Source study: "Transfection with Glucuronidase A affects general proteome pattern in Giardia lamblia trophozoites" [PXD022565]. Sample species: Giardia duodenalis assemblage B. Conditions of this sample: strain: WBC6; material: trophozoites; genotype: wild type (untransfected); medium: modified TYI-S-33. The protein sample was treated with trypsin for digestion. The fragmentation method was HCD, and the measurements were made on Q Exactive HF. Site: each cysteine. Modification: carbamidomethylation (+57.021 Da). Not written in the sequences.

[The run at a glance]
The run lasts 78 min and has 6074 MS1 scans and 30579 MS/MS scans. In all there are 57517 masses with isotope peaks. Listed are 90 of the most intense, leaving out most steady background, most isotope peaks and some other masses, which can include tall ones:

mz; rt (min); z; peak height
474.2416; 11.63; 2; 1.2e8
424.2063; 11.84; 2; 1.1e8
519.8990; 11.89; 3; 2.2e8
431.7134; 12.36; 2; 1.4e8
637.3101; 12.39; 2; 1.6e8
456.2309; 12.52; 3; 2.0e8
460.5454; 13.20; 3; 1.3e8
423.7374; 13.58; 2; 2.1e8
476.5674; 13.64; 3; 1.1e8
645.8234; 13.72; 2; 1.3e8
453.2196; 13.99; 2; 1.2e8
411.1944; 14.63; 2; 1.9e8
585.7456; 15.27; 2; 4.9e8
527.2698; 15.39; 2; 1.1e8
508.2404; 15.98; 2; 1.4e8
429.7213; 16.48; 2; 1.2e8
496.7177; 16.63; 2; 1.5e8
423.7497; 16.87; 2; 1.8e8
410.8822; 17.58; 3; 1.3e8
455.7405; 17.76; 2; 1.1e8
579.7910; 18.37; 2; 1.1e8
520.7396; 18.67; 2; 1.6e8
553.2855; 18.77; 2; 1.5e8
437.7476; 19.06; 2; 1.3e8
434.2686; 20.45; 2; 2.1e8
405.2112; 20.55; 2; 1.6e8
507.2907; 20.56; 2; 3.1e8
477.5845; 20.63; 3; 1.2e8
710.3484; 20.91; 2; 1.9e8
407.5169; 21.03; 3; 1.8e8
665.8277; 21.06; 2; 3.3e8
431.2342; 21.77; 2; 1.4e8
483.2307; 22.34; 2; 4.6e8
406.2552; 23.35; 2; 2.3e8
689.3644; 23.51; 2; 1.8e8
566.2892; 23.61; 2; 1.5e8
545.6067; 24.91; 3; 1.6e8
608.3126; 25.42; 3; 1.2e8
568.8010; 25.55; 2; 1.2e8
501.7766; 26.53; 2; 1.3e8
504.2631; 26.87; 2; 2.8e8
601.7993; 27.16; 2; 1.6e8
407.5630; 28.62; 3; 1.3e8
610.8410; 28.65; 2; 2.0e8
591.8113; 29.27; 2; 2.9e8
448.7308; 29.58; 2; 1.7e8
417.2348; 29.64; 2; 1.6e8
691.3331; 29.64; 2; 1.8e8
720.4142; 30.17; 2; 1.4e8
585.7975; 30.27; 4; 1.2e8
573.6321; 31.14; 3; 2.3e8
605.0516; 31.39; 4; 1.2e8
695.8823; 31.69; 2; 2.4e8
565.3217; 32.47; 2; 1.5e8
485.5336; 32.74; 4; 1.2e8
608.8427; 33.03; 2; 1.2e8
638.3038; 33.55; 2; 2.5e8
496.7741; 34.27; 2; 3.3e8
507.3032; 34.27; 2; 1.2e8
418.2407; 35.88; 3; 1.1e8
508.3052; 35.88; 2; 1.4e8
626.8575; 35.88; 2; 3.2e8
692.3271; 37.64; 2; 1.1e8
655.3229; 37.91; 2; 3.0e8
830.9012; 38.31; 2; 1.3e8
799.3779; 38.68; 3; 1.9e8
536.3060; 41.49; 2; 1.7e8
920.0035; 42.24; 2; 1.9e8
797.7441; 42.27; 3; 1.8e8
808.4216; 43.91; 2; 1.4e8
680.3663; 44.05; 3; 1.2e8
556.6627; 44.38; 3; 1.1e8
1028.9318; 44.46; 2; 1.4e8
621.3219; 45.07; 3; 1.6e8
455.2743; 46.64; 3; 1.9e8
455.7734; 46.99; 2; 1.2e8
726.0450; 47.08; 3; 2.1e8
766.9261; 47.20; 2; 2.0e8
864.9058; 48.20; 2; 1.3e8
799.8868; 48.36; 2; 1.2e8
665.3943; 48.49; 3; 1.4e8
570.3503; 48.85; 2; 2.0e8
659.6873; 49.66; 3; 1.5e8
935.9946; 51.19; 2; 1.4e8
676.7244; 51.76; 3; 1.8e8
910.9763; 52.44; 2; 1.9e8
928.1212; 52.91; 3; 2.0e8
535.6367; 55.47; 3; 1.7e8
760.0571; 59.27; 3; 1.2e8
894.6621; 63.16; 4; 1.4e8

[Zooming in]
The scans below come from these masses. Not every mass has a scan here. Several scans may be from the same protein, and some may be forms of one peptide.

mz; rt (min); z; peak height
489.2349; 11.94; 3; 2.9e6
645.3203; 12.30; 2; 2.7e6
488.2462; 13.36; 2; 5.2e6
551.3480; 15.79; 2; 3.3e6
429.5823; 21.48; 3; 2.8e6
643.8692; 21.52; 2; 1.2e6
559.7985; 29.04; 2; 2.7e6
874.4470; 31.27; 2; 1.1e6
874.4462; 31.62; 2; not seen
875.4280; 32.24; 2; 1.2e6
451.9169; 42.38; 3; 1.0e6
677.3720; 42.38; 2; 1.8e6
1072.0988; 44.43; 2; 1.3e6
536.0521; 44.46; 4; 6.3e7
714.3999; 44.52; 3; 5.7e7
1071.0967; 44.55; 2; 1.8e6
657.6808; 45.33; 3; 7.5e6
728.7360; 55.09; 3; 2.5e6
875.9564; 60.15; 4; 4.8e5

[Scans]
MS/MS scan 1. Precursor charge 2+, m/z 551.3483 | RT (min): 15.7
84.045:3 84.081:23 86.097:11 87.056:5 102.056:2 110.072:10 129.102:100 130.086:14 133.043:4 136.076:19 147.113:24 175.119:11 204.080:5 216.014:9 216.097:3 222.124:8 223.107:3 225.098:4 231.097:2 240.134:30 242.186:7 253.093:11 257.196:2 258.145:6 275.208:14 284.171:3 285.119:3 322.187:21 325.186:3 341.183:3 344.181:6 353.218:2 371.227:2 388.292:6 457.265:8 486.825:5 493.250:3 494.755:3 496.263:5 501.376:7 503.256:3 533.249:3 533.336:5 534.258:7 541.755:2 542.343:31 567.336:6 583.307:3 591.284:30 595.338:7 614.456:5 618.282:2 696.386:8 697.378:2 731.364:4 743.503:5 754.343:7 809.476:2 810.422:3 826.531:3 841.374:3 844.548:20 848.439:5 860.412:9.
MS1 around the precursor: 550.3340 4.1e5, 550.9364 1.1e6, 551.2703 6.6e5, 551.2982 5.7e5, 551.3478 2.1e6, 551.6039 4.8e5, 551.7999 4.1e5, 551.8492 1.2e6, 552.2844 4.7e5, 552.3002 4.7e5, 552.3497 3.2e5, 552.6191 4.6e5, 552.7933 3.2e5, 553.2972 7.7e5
What it could be:
1. EKTEILIKK: 0.99
Identified fragments: 84.045 E-H2O immonium, 84.081 K-NH3 immonium, 86.097 L/I immonium, 102.056 a1, 129.102 y1-H2O, 130.086 y1-NH3, 147.113 y1, 240.134 b2-H2O, 257.196 y2-H2O, 258.145 b2, 275.208 y2, 341.183 b3-H2O, 344.181 int TEI, 388.292 y3, 457.265 int TEIL, 486.825 y8++, 501.376 y4, 542.343 parent-H2O++, 583.307 b5-H2O, 614.456 y5, 696.386 b6-H2O, 697.378 b6-NH3, 743.503 y6, 809.476 b7-H2O, 844.548 y7

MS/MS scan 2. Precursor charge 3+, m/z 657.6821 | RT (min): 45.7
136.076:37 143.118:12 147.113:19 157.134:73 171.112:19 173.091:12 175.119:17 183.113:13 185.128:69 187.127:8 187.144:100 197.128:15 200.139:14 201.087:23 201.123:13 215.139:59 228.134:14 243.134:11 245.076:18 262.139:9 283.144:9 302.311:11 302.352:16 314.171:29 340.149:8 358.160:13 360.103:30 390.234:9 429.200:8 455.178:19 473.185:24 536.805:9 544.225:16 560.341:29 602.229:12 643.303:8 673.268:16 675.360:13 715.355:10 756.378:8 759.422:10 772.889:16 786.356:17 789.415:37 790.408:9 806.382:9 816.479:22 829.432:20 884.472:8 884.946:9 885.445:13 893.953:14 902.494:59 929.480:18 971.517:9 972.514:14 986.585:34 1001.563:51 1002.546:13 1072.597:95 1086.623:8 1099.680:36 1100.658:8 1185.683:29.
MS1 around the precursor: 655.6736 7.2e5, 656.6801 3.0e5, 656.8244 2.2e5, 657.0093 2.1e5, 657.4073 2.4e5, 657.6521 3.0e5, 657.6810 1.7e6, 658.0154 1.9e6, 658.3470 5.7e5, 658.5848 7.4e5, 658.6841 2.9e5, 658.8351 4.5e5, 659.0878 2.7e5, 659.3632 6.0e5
What it could be:
1. IAELDDEIAVLNDGLKDK: 0.99
Identified fragments: 143.118 int AV-CO, 147.113 y1, 157.134 a2, 171.112 int AV, 173.091 int AE-CO, 185.128 b2, 200.139 int LN-CO, 201.087 int AE, 215.139 int EL-CO, 228.134 int LN, 243.134 int EL, 245.076 int DE, 262.139 y2, 314.171 b3, 340.149 int ELD-H2O, 358.160 int ELD, 360.103 int DDE, 390.234 y3, 429.200 int AELD, 473.185 int ELDD, 536.805 y10++, 560.341 y5, 675.360 y6, 772.889 y14++, 786.356 b7, 789.415 y7, 829.432 y15++, 884.472 y8-H2O, 884.946 y16-H2O++, 885.445 y16-NH3++, 893.953 y16++, 902.494 y8, 929.480 y17++, 1001.563 y9, 1072.597 y10, 1185.683 y11

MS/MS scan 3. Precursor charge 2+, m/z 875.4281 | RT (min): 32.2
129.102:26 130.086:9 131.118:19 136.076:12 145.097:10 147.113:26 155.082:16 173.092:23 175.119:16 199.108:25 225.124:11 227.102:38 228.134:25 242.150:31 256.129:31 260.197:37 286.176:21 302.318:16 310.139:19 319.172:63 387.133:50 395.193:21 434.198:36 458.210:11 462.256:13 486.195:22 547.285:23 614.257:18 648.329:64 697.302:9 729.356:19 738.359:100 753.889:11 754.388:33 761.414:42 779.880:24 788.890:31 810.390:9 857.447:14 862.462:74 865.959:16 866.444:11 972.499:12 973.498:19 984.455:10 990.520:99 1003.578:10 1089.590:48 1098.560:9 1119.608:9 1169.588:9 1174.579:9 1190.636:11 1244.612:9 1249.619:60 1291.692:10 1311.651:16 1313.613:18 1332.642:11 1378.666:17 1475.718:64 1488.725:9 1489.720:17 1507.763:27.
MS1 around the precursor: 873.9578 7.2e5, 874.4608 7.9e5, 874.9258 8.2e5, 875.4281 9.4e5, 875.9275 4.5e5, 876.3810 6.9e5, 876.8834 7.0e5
What it could be:
1. ATTPECVQTLTIDSGR as its M+1 isotope: 0.99
Identified fragments: 145.097 a2, 155.082 b2-H2O, 173.092 b2, 175.119 y1, 199.108 int TP, 227.102 int PE, 228.134 int VQ, 256.129 b3-H2O, 319.172 y3, 387.133 int PEC, 434.198 y4, 547.285 y5, 614.257 int PECVQ, 648.329 y6, 729.356 y13-H2O++, 738.359 y13++, 761.414 y7, 779.880 y14-H2O++, 788.890 y14++, 862.462 y8, 973.498 y9-NH3, 990.520 y9, 1089.590 y10, 1249.619 y11, 1378.666 y12, 1475.718 y13

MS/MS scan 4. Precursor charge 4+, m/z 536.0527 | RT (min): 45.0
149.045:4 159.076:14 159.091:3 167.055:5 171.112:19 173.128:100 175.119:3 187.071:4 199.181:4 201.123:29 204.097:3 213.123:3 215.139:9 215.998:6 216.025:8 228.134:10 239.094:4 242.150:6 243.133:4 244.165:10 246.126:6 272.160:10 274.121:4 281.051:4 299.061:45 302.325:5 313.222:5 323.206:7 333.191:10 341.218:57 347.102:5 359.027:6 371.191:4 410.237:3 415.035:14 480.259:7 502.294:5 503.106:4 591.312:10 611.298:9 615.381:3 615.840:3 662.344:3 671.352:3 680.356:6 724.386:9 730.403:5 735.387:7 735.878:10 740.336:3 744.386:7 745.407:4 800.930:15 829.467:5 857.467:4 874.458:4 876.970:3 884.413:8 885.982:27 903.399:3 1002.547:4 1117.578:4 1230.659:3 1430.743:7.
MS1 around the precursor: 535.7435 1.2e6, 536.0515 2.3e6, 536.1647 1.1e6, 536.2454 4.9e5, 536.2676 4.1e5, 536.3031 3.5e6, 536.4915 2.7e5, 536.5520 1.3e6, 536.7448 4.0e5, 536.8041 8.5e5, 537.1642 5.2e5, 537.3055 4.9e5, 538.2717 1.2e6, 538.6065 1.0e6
What it could be:
1. TVAVGIIQEIDKEEFKPPK: 0.99
Identified fragments: 171.112 y3++, 173.128 a2, 201.123 b2, 215.139 int EI-CO, 228.134 int AVG, 242.150 int IQ, 243.133 int EI, 244.165 y2, 272.160 b3, 323.206 y3-H2O, 341.218 y3, 371.191 int IQE, 410.237 b5-H2O, 615.840 y10++, 671.352 y11-H2O++, 680.356 y11++, 735.387 y12-H2O++, 735.878 y12-NH3++, 744.386 y12++, 800.930 y13++, 857.467 y14++, 874.458 y7, 876.970 y15-H2O++, 885.982 y15++, 1002.547 y8, 1117.578 y9, 1230.659 y10

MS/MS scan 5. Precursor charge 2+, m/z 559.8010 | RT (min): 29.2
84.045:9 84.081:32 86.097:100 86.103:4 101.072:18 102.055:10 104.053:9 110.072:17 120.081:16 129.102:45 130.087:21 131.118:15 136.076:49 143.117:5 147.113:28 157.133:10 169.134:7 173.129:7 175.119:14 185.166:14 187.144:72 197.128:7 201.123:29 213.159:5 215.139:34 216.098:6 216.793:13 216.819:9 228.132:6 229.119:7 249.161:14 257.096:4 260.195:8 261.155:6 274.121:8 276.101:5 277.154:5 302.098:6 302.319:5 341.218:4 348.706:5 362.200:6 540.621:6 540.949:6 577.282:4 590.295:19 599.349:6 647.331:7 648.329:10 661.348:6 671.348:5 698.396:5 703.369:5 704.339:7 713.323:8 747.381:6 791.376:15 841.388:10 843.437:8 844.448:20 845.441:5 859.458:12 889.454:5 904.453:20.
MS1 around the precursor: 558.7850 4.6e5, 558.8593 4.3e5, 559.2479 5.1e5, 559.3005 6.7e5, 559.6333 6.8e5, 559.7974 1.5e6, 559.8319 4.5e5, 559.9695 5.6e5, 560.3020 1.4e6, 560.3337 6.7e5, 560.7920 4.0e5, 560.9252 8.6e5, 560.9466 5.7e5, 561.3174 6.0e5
What it could be:
1. TLLSNPMTNK: 0.90
Identified fragments: 84.081 K-NH3 immonium, 86.097 L/I immonium, 104.053 M immonium, 129.102 y1-H2O, 130.087 y1-NH3, 147.113 y1, 187.144 a2, 197.128 b2-H2O, 215.139 b2, 261.155 y2, 362.200 y3, 590.295 y5, 704.339 y6, 791.376 y7, 904.453 y8

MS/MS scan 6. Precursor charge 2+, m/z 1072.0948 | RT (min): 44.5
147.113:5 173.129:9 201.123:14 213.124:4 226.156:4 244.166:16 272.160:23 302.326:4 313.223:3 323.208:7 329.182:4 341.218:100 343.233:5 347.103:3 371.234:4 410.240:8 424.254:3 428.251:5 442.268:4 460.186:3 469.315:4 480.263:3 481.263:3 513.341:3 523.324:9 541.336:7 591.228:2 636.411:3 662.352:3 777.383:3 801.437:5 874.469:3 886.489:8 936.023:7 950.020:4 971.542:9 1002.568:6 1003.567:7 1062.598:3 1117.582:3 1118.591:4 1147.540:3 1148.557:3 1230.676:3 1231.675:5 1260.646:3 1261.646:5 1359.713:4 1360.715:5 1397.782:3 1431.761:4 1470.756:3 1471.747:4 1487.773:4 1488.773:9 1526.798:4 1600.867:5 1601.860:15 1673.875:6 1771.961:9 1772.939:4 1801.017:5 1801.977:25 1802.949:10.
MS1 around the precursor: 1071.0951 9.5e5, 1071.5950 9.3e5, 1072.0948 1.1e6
What it could be:
1. TVAVGIIQ(deam)EIDKEEFKPPK as its M+1 isotope: 0.90
Identified fragments: 147.113 y1, 173.129 a2, 201.123 b2, 226.156 y2-H2O, 244.166 y2, 272.160 b3, 323.208 y3-H2O, 341.218 y3, 343.233 a4, 371.234 b4, 410.240 b5-H2O, 428.251 b5, 469.315 y4, 513.341 a6, 523.324 b6-H2O, 541.336 b6, 636.411 b7-H2O, 801.437 y13++, 874.469 y7, 886.489 y15++, 936.023 y16++, 950.020 b17++, 971.542 y17++, 1002.568 y8, 1003.567 y8 isotope, 1062.598 parent-H2O++, 1117.582 y9, 1118.591 y9 isotope, 1230.676 y10, 1231.675 y10 isotope, 1359.713 y11, 1360.715 y11 isotope, 1470.756 y12-H2O, 1471.747 y12-NH3, 1488.773 y12, 1526.798 b14, 1601.860 y13, 1673.875 b15, 1771.961 y15, 1801.977 b16

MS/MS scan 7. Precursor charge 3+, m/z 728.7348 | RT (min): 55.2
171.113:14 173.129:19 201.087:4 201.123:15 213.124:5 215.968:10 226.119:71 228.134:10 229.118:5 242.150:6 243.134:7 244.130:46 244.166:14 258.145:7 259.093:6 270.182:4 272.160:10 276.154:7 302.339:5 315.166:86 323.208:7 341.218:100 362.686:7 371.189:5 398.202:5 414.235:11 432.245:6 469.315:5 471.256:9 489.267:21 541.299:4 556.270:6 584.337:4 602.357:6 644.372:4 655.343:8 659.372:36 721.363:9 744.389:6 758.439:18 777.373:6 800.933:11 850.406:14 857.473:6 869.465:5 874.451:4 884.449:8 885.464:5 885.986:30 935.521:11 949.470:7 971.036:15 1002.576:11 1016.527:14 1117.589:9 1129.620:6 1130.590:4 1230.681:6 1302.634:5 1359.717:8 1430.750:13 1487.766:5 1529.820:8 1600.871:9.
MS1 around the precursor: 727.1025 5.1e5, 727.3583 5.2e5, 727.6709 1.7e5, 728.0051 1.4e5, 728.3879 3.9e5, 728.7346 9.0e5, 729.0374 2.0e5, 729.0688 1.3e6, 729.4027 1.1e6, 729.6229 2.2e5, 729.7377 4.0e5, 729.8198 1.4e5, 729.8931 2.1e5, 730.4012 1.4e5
Compared with scan 4, this peptide measures about 43.00 Da heavier. Recurring here: that scan's y3, y3++, y9, y10, y12++, y13++, y14++ and y15++. Moved by the same mass: that scan's b2 to 244.130, b3 to 315.166.
What it could be:
1. (carb)-TVAVGIIQEIDKEEFKPPK: 0.85
Identified fragments: 171.113 y3++, 201.123 int ID-CO, 226.119 b2-H2O, 228.134 int AVG, 229.118 int ID, 242.150 int IQ, 243.134 int EI, 244.130 b2, 244.166 y2, 258.145 int KE, 259.093 int EE, 270.182 int VAV, 315.166 b3, 323.208 y3-H2O, 341.218 y3, 414.235 b4, 469.315 y4, 471.256 b5, 584.337 b6, 744.389 y12++, 800.933 y13++, 857.473 y14++, 885.986 y15++, 935.521 y16++, 1117.589 y9, 1230.681 y10, 1359.717 y11, 1487.766 y12, 1600.871 y13

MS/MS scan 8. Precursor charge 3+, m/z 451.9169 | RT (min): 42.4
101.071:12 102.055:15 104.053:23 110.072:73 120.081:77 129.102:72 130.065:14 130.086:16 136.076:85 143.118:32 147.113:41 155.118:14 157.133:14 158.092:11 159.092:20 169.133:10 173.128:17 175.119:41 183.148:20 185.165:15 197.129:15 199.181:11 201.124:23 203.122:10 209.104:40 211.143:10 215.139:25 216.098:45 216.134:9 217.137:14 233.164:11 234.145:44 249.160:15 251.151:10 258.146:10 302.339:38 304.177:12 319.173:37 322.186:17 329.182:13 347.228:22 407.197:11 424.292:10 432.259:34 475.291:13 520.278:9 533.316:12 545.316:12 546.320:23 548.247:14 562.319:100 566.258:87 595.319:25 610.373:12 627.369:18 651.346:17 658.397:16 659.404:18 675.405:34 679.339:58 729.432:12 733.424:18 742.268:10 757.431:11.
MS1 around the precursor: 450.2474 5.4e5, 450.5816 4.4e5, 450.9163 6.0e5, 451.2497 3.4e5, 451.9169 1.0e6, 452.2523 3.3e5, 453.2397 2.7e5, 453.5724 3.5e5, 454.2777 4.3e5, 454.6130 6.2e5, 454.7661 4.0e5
What it could be:
1. HALEDLISQISK: 0.99
Identified fragments: 101.071 Q immonium, 102.055 E immonium, 110.072 H immonium, 129.102 y1-H2O, 130.086 y1-NH3, 147.113 y1, 209.104 b2, 216.134 y2-H2O, 234.145 y2, 304.177 b3-H2O, 322.186 b3, 329.182 int ISQ, 347.228 y3, 475.291 y4, 548.247 b5-H2O, 562.319 y5, 566.258 b5, 595.319 b11-H2O++, 651.346 a6, 675.405 y6, 679.339 b6

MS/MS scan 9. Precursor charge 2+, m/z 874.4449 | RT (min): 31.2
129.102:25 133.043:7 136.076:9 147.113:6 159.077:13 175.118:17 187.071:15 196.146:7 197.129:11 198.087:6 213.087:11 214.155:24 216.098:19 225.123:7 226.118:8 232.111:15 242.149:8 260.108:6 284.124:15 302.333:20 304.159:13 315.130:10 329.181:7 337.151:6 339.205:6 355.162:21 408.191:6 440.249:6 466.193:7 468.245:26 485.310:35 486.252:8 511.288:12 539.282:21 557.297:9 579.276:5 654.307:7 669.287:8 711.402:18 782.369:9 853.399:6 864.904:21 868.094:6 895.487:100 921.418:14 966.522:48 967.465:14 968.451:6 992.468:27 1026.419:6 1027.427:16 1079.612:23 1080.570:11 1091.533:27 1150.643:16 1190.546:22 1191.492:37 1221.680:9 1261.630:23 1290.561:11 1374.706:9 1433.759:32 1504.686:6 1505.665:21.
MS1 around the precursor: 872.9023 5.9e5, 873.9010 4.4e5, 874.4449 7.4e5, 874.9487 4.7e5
What it could be:
1. DAQPDAALAPSPEPQIK: 0.99
Identified fragments: 129.102 y1-H2O, 147.113 y1, 159.077 a2, 187.071 b2, 284.124 int PDA, 315.130 b3, 337.151 int EPQ-H2O, 339.205 int PQI, 355.162 int EPQ, 468.245 int EPQI, 485.310 y4, 539.282 int PDAALA, 669.287 b7, 711.402 y6, 782.369 b8, 853.399 b9, 895.487 y8, 966.522 y9, 1079.612 y10, 1150.643 y11, 1221.680 y12, 1433.759 y14

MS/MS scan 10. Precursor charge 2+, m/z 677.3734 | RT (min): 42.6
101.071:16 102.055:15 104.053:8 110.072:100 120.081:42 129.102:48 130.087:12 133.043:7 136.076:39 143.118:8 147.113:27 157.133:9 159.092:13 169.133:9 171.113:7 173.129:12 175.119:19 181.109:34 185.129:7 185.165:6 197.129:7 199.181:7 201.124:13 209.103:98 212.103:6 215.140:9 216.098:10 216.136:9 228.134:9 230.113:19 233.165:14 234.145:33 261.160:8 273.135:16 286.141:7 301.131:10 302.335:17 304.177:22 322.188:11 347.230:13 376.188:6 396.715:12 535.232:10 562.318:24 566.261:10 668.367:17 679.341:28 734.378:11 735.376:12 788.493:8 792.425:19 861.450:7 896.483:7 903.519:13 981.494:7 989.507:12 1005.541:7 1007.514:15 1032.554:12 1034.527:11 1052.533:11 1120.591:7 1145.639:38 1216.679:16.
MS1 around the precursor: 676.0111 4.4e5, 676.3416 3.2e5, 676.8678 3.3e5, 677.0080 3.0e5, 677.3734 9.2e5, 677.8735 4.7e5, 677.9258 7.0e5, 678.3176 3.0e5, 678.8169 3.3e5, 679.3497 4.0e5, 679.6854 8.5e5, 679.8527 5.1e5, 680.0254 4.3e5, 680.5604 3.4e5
Same neutral mass as scan 8, in a different charge state and at about the same time. Shared peaks include scan 8's b2, b3, b5, b6, y1, y2, y3 and y5.
What it could be:
1. HALEDLISQISK: 0.99
Identified fragments: 101.071 Q immonium, 102.055 E immonium, 110.072 H immonium, 129.102 y1-H2O, 130.087 y1-NH3, 147.113 y1, 157.133 int AL-CO, 173.129 int IS-CO, 181.109 a2, 185.129 int AL, 201.124 int IS, 209.103 b2, 216.098 int SQ, 216.136 y2-H2O, 234.145 y2, 304.177 b3-H2O, 322.188 b3, 347.230 y3, 396.715 b7++, 562.318 y5, 566.261 b5, 668.367 parent-H2O++, 679.341 b6, 788.493 y7, 792.425 b7, 861.450 b8-H2O, 903.519 y8, 989.507 b9-H2O, 1007.514 b9, 1032.554 y9, 1120.591 b10, 1145.639 y10, 1216.679 y11

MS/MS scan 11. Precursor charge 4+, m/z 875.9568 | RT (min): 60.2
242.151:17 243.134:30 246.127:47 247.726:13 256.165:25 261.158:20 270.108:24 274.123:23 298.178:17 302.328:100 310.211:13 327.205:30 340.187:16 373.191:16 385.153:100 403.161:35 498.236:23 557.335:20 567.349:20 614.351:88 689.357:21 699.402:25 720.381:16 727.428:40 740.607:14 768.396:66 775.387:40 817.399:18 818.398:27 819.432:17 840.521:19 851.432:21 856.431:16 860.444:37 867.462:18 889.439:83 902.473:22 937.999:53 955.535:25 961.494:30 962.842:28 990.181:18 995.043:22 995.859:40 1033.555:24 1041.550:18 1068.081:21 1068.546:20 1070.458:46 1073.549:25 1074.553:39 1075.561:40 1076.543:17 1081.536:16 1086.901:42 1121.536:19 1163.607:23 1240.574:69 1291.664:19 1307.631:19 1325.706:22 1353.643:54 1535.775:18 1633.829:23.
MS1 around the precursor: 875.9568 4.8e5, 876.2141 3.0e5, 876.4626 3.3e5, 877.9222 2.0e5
What it could be:
1. EICIVNSAGHTALFLAAVNGHGDVVDILGPLEAK: 0.90
Identified fragments: 242.151 int AAV, 243.134 b2, 256.165 int LAA, 340.187 int PLE, 373.191 int CIV, 385.153 b3-H2O, 403.161 b3, 498.236 b4-H2O, 557.335 y5, 614.351 y6, 727.428 y7, 840.521 y8, 902.473 y18++, 937.999 y19++, 955.535 y9, 962.842 y29+++, 995.859 y30+++, 1033.555 y31+++, 1068.081 y21++, 1086.901 y32+++, 1325.706 y13, 1633.829 y16

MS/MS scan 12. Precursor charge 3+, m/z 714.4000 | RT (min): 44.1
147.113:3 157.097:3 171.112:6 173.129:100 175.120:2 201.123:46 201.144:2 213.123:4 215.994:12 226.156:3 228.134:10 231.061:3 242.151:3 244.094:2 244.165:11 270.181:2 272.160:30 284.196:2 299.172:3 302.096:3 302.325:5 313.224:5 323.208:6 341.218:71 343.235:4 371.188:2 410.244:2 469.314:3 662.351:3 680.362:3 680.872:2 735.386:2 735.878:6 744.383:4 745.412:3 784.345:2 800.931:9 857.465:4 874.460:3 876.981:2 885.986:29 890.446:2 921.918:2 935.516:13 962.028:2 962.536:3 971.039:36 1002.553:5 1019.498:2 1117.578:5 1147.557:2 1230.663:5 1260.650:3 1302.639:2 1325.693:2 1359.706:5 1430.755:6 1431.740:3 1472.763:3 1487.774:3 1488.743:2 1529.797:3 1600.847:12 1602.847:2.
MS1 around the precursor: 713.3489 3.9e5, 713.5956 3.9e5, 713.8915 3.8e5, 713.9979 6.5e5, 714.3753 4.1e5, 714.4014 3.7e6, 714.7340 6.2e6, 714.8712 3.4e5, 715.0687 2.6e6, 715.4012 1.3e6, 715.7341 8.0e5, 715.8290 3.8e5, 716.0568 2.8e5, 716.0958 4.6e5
Same neutral mass as scan 4, in a different charge state. The peaks in common include that scan's y8, y9, y10, y11++, y12++, y13++, y14++ and y15++.
What it could be:
1. TVAVGIIQEIDKEEFKPPK: 0.99
Identified fragments: 147.113 y1, 157.097 int VG, 171.112 y3++, 173.129 a2, 201.123 b2, 226.156 y2-H2O, 228.134 int AVG, 242.151 int IQ, 244.165 y2, 270.181 int VAV, 272.160 b3, 284.196 int GII, 323.208 y3-H2O, 341.218 y3, 371.188 int IQE, 410.244 b5-H2O, 469.314 y4, 680.362 y11++, 735.386 y12-H2O++, 735.878 y12-NH3++, 744.383 y12++, 745.412 y6, 800.931 y13++, 857.465 y14++, 874.460 y7, 876.981 y15-H2O++, 885.986 y15++, 935.516 y16++, 962.028 y17-H2O++, 962.536 y17-NH3++, 971.039 y17++, 1002.553 y8, 1117.578 y9, 1230.663 y10, 1359.706 y11, 1487.774 y12, 1600.847 y13

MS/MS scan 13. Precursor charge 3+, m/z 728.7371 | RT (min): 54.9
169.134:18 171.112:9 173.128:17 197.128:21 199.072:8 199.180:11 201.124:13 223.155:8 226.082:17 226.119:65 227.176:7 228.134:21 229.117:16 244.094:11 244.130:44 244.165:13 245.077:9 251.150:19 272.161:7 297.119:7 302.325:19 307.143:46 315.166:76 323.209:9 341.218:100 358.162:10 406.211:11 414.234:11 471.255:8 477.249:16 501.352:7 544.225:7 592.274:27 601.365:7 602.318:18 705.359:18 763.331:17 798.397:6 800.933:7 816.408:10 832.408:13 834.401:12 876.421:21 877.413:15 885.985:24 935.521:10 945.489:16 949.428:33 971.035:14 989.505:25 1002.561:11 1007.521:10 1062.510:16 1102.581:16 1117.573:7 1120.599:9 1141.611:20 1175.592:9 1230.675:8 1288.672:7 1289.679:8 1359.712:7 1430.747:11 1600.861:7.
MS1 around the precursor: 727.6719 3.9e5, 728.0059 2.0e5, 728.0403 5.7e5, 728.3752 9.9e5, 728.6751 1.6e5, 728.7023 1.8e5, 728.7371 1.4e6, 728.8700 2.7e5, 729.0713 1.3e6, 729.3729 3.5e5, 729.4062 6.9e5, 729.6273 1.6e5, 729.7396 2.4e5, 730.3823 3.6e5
Same precursor as scan 7 and at about the same time. Shared peaks include scan 7's y3, y3++, y10, y11, y13, y13++, y15++ and y16++.
What it could be:
1. (carb)-TVAVGIIQEIDKEEFKPPK: 0.85
Identified fragments: 171.112 y3++, 226.119 b2-H2O, 228.134 int AVG, 244.130 b2, 244.165 y2, 315.166 b3, 323.209 y3-H2O, 341.218 y3, 358.162 int EID, 414.234 b4, 471.255 b5, 800.933 y13++, 885.985 y15++, 935.521 y16++, 1002.561 y8, 1230.675 y10, 1359.712 y11, 1600.861 y13

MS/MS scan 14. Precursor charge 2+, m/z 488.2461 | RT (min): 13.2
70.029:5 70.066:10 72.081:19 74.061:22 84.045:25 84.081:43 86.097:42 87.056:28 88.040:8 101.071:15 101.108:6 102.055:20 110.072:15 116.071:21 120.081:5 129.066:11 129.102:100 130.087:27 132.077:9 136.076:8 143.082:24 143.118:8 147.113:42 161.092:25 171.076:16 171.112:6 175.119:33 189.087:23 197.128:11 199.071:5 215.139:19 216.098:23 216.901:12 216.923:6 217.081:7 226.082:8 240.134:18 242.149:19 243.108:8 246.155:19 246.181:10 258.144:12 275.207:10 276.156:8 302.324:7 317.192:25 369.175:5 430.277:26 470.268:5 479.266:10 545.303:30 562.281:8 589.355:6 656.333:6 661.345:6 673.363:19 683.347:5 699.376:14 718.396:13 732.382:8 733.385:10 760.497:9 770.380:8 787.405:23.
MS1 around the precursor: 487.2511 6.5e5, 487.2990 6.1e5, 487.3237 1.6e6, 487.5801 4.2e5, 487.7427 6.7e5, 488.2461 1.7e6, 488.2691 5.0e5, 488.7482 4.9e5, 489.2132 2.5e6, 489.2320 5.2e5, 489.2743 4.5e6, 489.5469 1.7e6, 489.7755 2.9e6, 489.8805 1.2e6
What it could be:
1. STNQDLAAR: 0.99
Identified fragments: 74.061 T immonium, 84.045 Q-NH3 immonium, 86.097 L/I immonium, 87.056 N immonium, 88.040 D immonium, 101.071 Q immonium, 161.092 a2, 171.076 b2-H2O, 175.119 y1, 189.087 b2, 246.155 y2, 317.192 y3, 430.277 y4, 545.303 y5, 656.333 y6-NH3, 673.363 y6, 770.380 y7-NH3, 787.405 y7

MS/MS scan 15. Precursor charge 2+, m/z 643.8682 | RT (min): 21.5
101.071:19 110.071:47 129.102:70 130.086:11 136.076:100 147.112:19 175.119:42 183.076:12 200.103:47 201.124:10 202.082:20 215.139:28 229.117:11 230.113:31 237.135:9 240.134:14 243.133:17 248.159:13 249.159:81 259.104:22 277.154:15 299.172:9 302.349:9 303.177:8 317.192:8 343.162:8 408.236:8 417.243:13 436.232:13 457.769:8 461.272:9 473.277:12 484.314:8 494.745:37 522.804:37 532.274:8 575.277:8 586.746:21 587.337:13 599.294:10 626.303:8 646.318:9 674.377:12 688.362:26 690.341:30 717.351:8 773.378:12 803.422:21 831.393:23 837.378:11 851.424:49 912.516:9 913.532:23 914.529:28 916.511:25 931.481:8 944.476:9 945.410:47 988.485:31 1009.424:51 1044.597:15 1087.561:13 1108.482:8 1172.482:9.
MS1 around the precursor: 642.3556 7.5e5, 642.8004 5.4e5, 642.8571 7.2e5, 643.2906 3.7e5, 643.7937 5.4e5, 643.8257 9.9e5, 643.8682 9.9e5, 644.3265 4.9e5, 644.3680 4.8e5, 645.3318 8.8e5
What it could be:
1. IEKLENVNVTK: 0.99
Identified fragments: 129.102 y1-H2O, 130.086 y1-NH3, 147.112 y1, 215.139 a2, 243.133 b2, 248.159 y2, 461.272 y4, 484.314 b4, 522.804 y9++, 587.337 y10++, 674.377 y6, 803.422 y7, 916.511 y8, 1044.597 y9
Likely co-fragmented peptide: AQVHYLEEAAR (2+), giving 175.119 y1, 200.103 b2, 299.172 b3, 317.192 y3, 436.232 b4, 575.277 y5, 599.294 b5, 688.362 y6, 851.424 y7, 988.485 y8

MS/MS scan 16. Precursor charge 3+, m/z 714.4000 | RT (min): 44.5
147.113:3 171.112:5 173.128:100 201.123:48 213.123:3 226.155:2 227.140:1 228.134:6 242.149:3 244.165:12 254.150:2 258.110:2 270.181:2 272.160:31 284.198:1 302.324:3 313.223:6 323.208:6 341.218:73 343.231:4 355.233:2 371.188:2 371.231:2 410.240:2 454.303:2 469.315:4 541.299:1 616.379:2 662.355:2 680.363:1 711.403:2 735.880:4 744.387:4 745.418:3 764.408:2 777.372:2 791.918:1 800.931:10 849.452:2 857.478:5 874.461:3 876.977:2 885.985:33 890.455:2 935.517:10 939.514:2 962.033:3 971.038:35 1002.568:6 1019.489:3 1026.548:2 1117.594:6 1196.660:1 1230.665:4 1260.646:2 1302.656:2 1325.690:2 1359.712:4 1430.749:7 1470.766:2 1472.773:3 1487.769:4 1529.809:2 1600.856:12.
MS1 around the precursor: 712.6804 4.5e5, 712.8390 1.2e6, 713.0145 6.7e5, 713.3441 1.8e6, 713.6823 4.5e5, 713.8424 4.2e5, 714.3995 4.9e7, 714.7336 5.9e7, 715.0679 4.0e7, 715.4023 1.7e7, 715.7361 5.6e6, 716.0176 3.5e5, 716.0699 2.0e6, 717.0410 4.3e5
Same precursor as scan 12 and at about the same time. The peaks in common include that scan's y12, y12++, y13, y13++, y14++, y15++, y16++ and y17++.
What it could be:
1. TVAVGIIQEIDKEEFKPPK: 0.99
Identified fragments: 147.113 y1, 171.112 y3++, 173.128 a2, 201.123 b2, 226.155 y2-H2O, 227.140 y2-NH3, 228.134 int AVG, 242.149 int IQ, 244.165 y2, 254.150 b3-H2O, 258.110 int QE, 270.181 int VAV, 272.160 b3, 284.198 int GII, 323.208 y3-H2O, 341.218 y3, 343.231 a4, 355.233 int IIQ, 371.231 b4, 410.240 b5-H2O, 469.315 y4, 616.379 y5, 680.363 y11++, 735.880 y12-NH3++, 744.387 y12++, 745.418 y6, 791.918 y13-H2O++, 800.931 y13++, 857.478 y14++, 874.461 y7, 876.977 y15-H2O++, 885.985 y15++, 935.517 y16++, 962.033 y17-H2O++, 971.038 y17++, 1002.568 y8, 1117.594 y9, 1230.665 y10, 1359.712 y11, 1470.766 y12-NH3, 1487.769 y12, 1600.856 y13

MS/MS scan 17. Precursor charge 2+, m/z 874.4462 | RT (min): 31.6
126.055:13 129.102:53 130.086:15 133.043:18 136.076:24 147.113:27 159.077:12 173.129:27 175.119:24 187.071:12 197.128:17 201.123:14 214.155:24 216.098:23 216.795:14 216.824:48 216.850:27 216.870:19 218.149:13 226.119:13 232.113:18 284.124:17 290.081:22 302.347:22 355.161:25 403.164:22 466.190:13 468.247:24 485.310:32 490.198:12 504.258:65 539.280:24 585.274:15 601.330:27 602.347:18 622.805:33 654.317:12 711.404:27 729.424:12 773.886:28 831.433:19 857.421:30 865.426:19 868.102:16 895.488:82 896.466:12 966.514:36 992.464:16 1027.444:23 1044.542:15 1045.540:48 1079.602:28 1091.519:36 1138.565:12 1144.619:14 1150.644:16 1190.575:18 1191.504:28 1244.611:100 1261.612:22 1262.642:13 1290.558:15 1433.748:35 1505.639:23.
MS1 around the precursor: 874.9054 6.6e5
Same precursor as scan 9 and at about the same time. Recurring here: that scan's y1, y4, y6, y8, y9, y10, y11 and y14.
What it could be:
1. DAQPDAALAPSPEPQIK: 0.99
Identified fragments: 129.102 y1-H2O, 130.086 y1-NH3, 147.113 y1, 159.077 a2, 187.071 b2, 284.124 int PDA, 355.161 int EPQ, 468.247 int EPQI, 485.310 y4, 539.280 int PDAALA, 602.347 y12-H2O++, 711.404 y6, 865.426 parent-H2O++, 895.488 y8, 966.514 y9, 1079.602 y10, 1150.644 y11, 1433.748 y14

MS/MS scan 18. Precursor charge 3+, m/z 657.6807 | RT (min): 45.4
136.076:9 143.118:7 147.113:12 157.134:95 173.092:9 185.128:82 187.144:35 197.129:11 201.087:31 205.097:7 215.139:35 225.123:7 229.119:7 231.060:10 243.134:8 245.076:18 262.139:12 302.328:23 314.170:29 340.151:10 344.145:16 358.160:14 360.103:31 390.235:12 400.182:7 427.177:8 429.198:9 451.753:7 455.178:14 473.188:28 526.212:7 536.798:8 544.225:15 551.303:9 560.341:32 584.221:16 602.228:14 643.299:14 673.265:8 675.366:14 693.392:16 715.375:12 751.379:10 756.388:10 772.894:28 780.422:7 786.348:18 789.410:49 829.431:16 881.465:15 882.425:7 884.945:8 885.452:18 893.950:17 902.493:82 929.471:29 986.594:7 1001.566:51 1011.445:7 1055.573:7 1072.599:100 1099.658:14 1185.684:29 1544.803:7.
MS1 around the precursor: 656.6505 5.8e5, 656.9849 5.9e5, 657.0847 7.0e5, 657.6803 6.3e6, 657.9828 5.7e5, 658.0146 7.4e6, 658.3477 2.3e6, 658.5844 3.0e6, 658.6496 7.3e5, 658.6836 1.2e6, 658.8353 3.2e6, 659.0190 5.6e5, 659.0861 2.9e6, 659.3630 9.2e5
The same precursor as scan 2 and at about the same time. Recurring here: scan 2's y9, y10, y10++, y11, y14++, y15++, y16++ and y17++.
What it could be:
1. IAELDDEIAVLNDGLKDK: 0.99
Identified fragments: 147.113 y1, 157.134 a2, 173.092 int AE-CO, 185.128 b2, 201.087 int AE, 215.139 int EL-CO, 225.123 int EL-H2O, 229.119 int LD, 231.060 int DD, 243.134 int EL, 245.076 int DE, 262.139 y2, 314.170 b3, 340.151 int ELD-H2O, 344.145 int LDD, 358.160 int ELD, 360.103 int DDE, 390.235 y3, 400.182 int LNDG, 429.198 int AELD, 451.753 y8++, 473.188 int ELDD, 536.798 y10++, 560.341 y5, 675.366 y6, 715.375 y13++, 772.894 y14++, 786.348 b7, 789.410 y7, 829.431 y15++, 884.945 y16-H2O++, 893.950 y16++, 902.493 y8, 929.471 y17++, 1001.566 y9, 1055.573 y10-NH3, 1072.599 y10, 1185.684 y11, 1544.803 y14

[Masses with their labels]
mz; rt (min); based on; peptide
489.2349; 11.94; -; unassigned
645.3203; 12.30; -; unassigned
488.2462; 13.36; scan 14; STNQDLAAR
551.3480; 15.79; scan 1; EKTEILIKK
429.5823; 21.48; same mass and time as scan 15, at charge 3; IEKLENVNVTK
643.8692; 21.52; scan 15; IEKLENVNVTK
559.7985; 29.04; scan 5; TLLSNPMTNK
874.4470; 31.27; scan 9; DAQPDAALAPSPEPQIK
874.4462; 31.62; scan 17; DAQPDAALAPSPEPQIK
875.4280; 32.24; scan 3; ATTPECVQTLTIDSGR as its M+1 isotope
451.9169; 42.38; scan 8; HALEDLISQISK
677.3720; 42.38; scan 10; HALEDLISQISK
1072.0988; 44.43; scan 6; TVAVGIIQ(deam)EIDKEEFKPPK as its M+1 isotope
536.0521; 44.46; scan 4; TVAVGIIQEIDKEEFKPPK
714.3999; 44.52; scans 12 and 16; TVAVGIIQEIDKEEFKPPK
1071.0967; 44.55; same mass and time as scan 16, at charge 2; TVAVGIIQEIDKEEFKPPK
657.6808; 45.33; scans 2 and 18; IAELDDEIAVLNDGLKDK
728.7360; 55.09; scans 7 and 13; (carb)-TVAVGIIQEIDKEEFKPPK
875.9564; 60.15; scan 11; EICIVNSAGHTALFLAAVNGHGDVVDILGPLEAK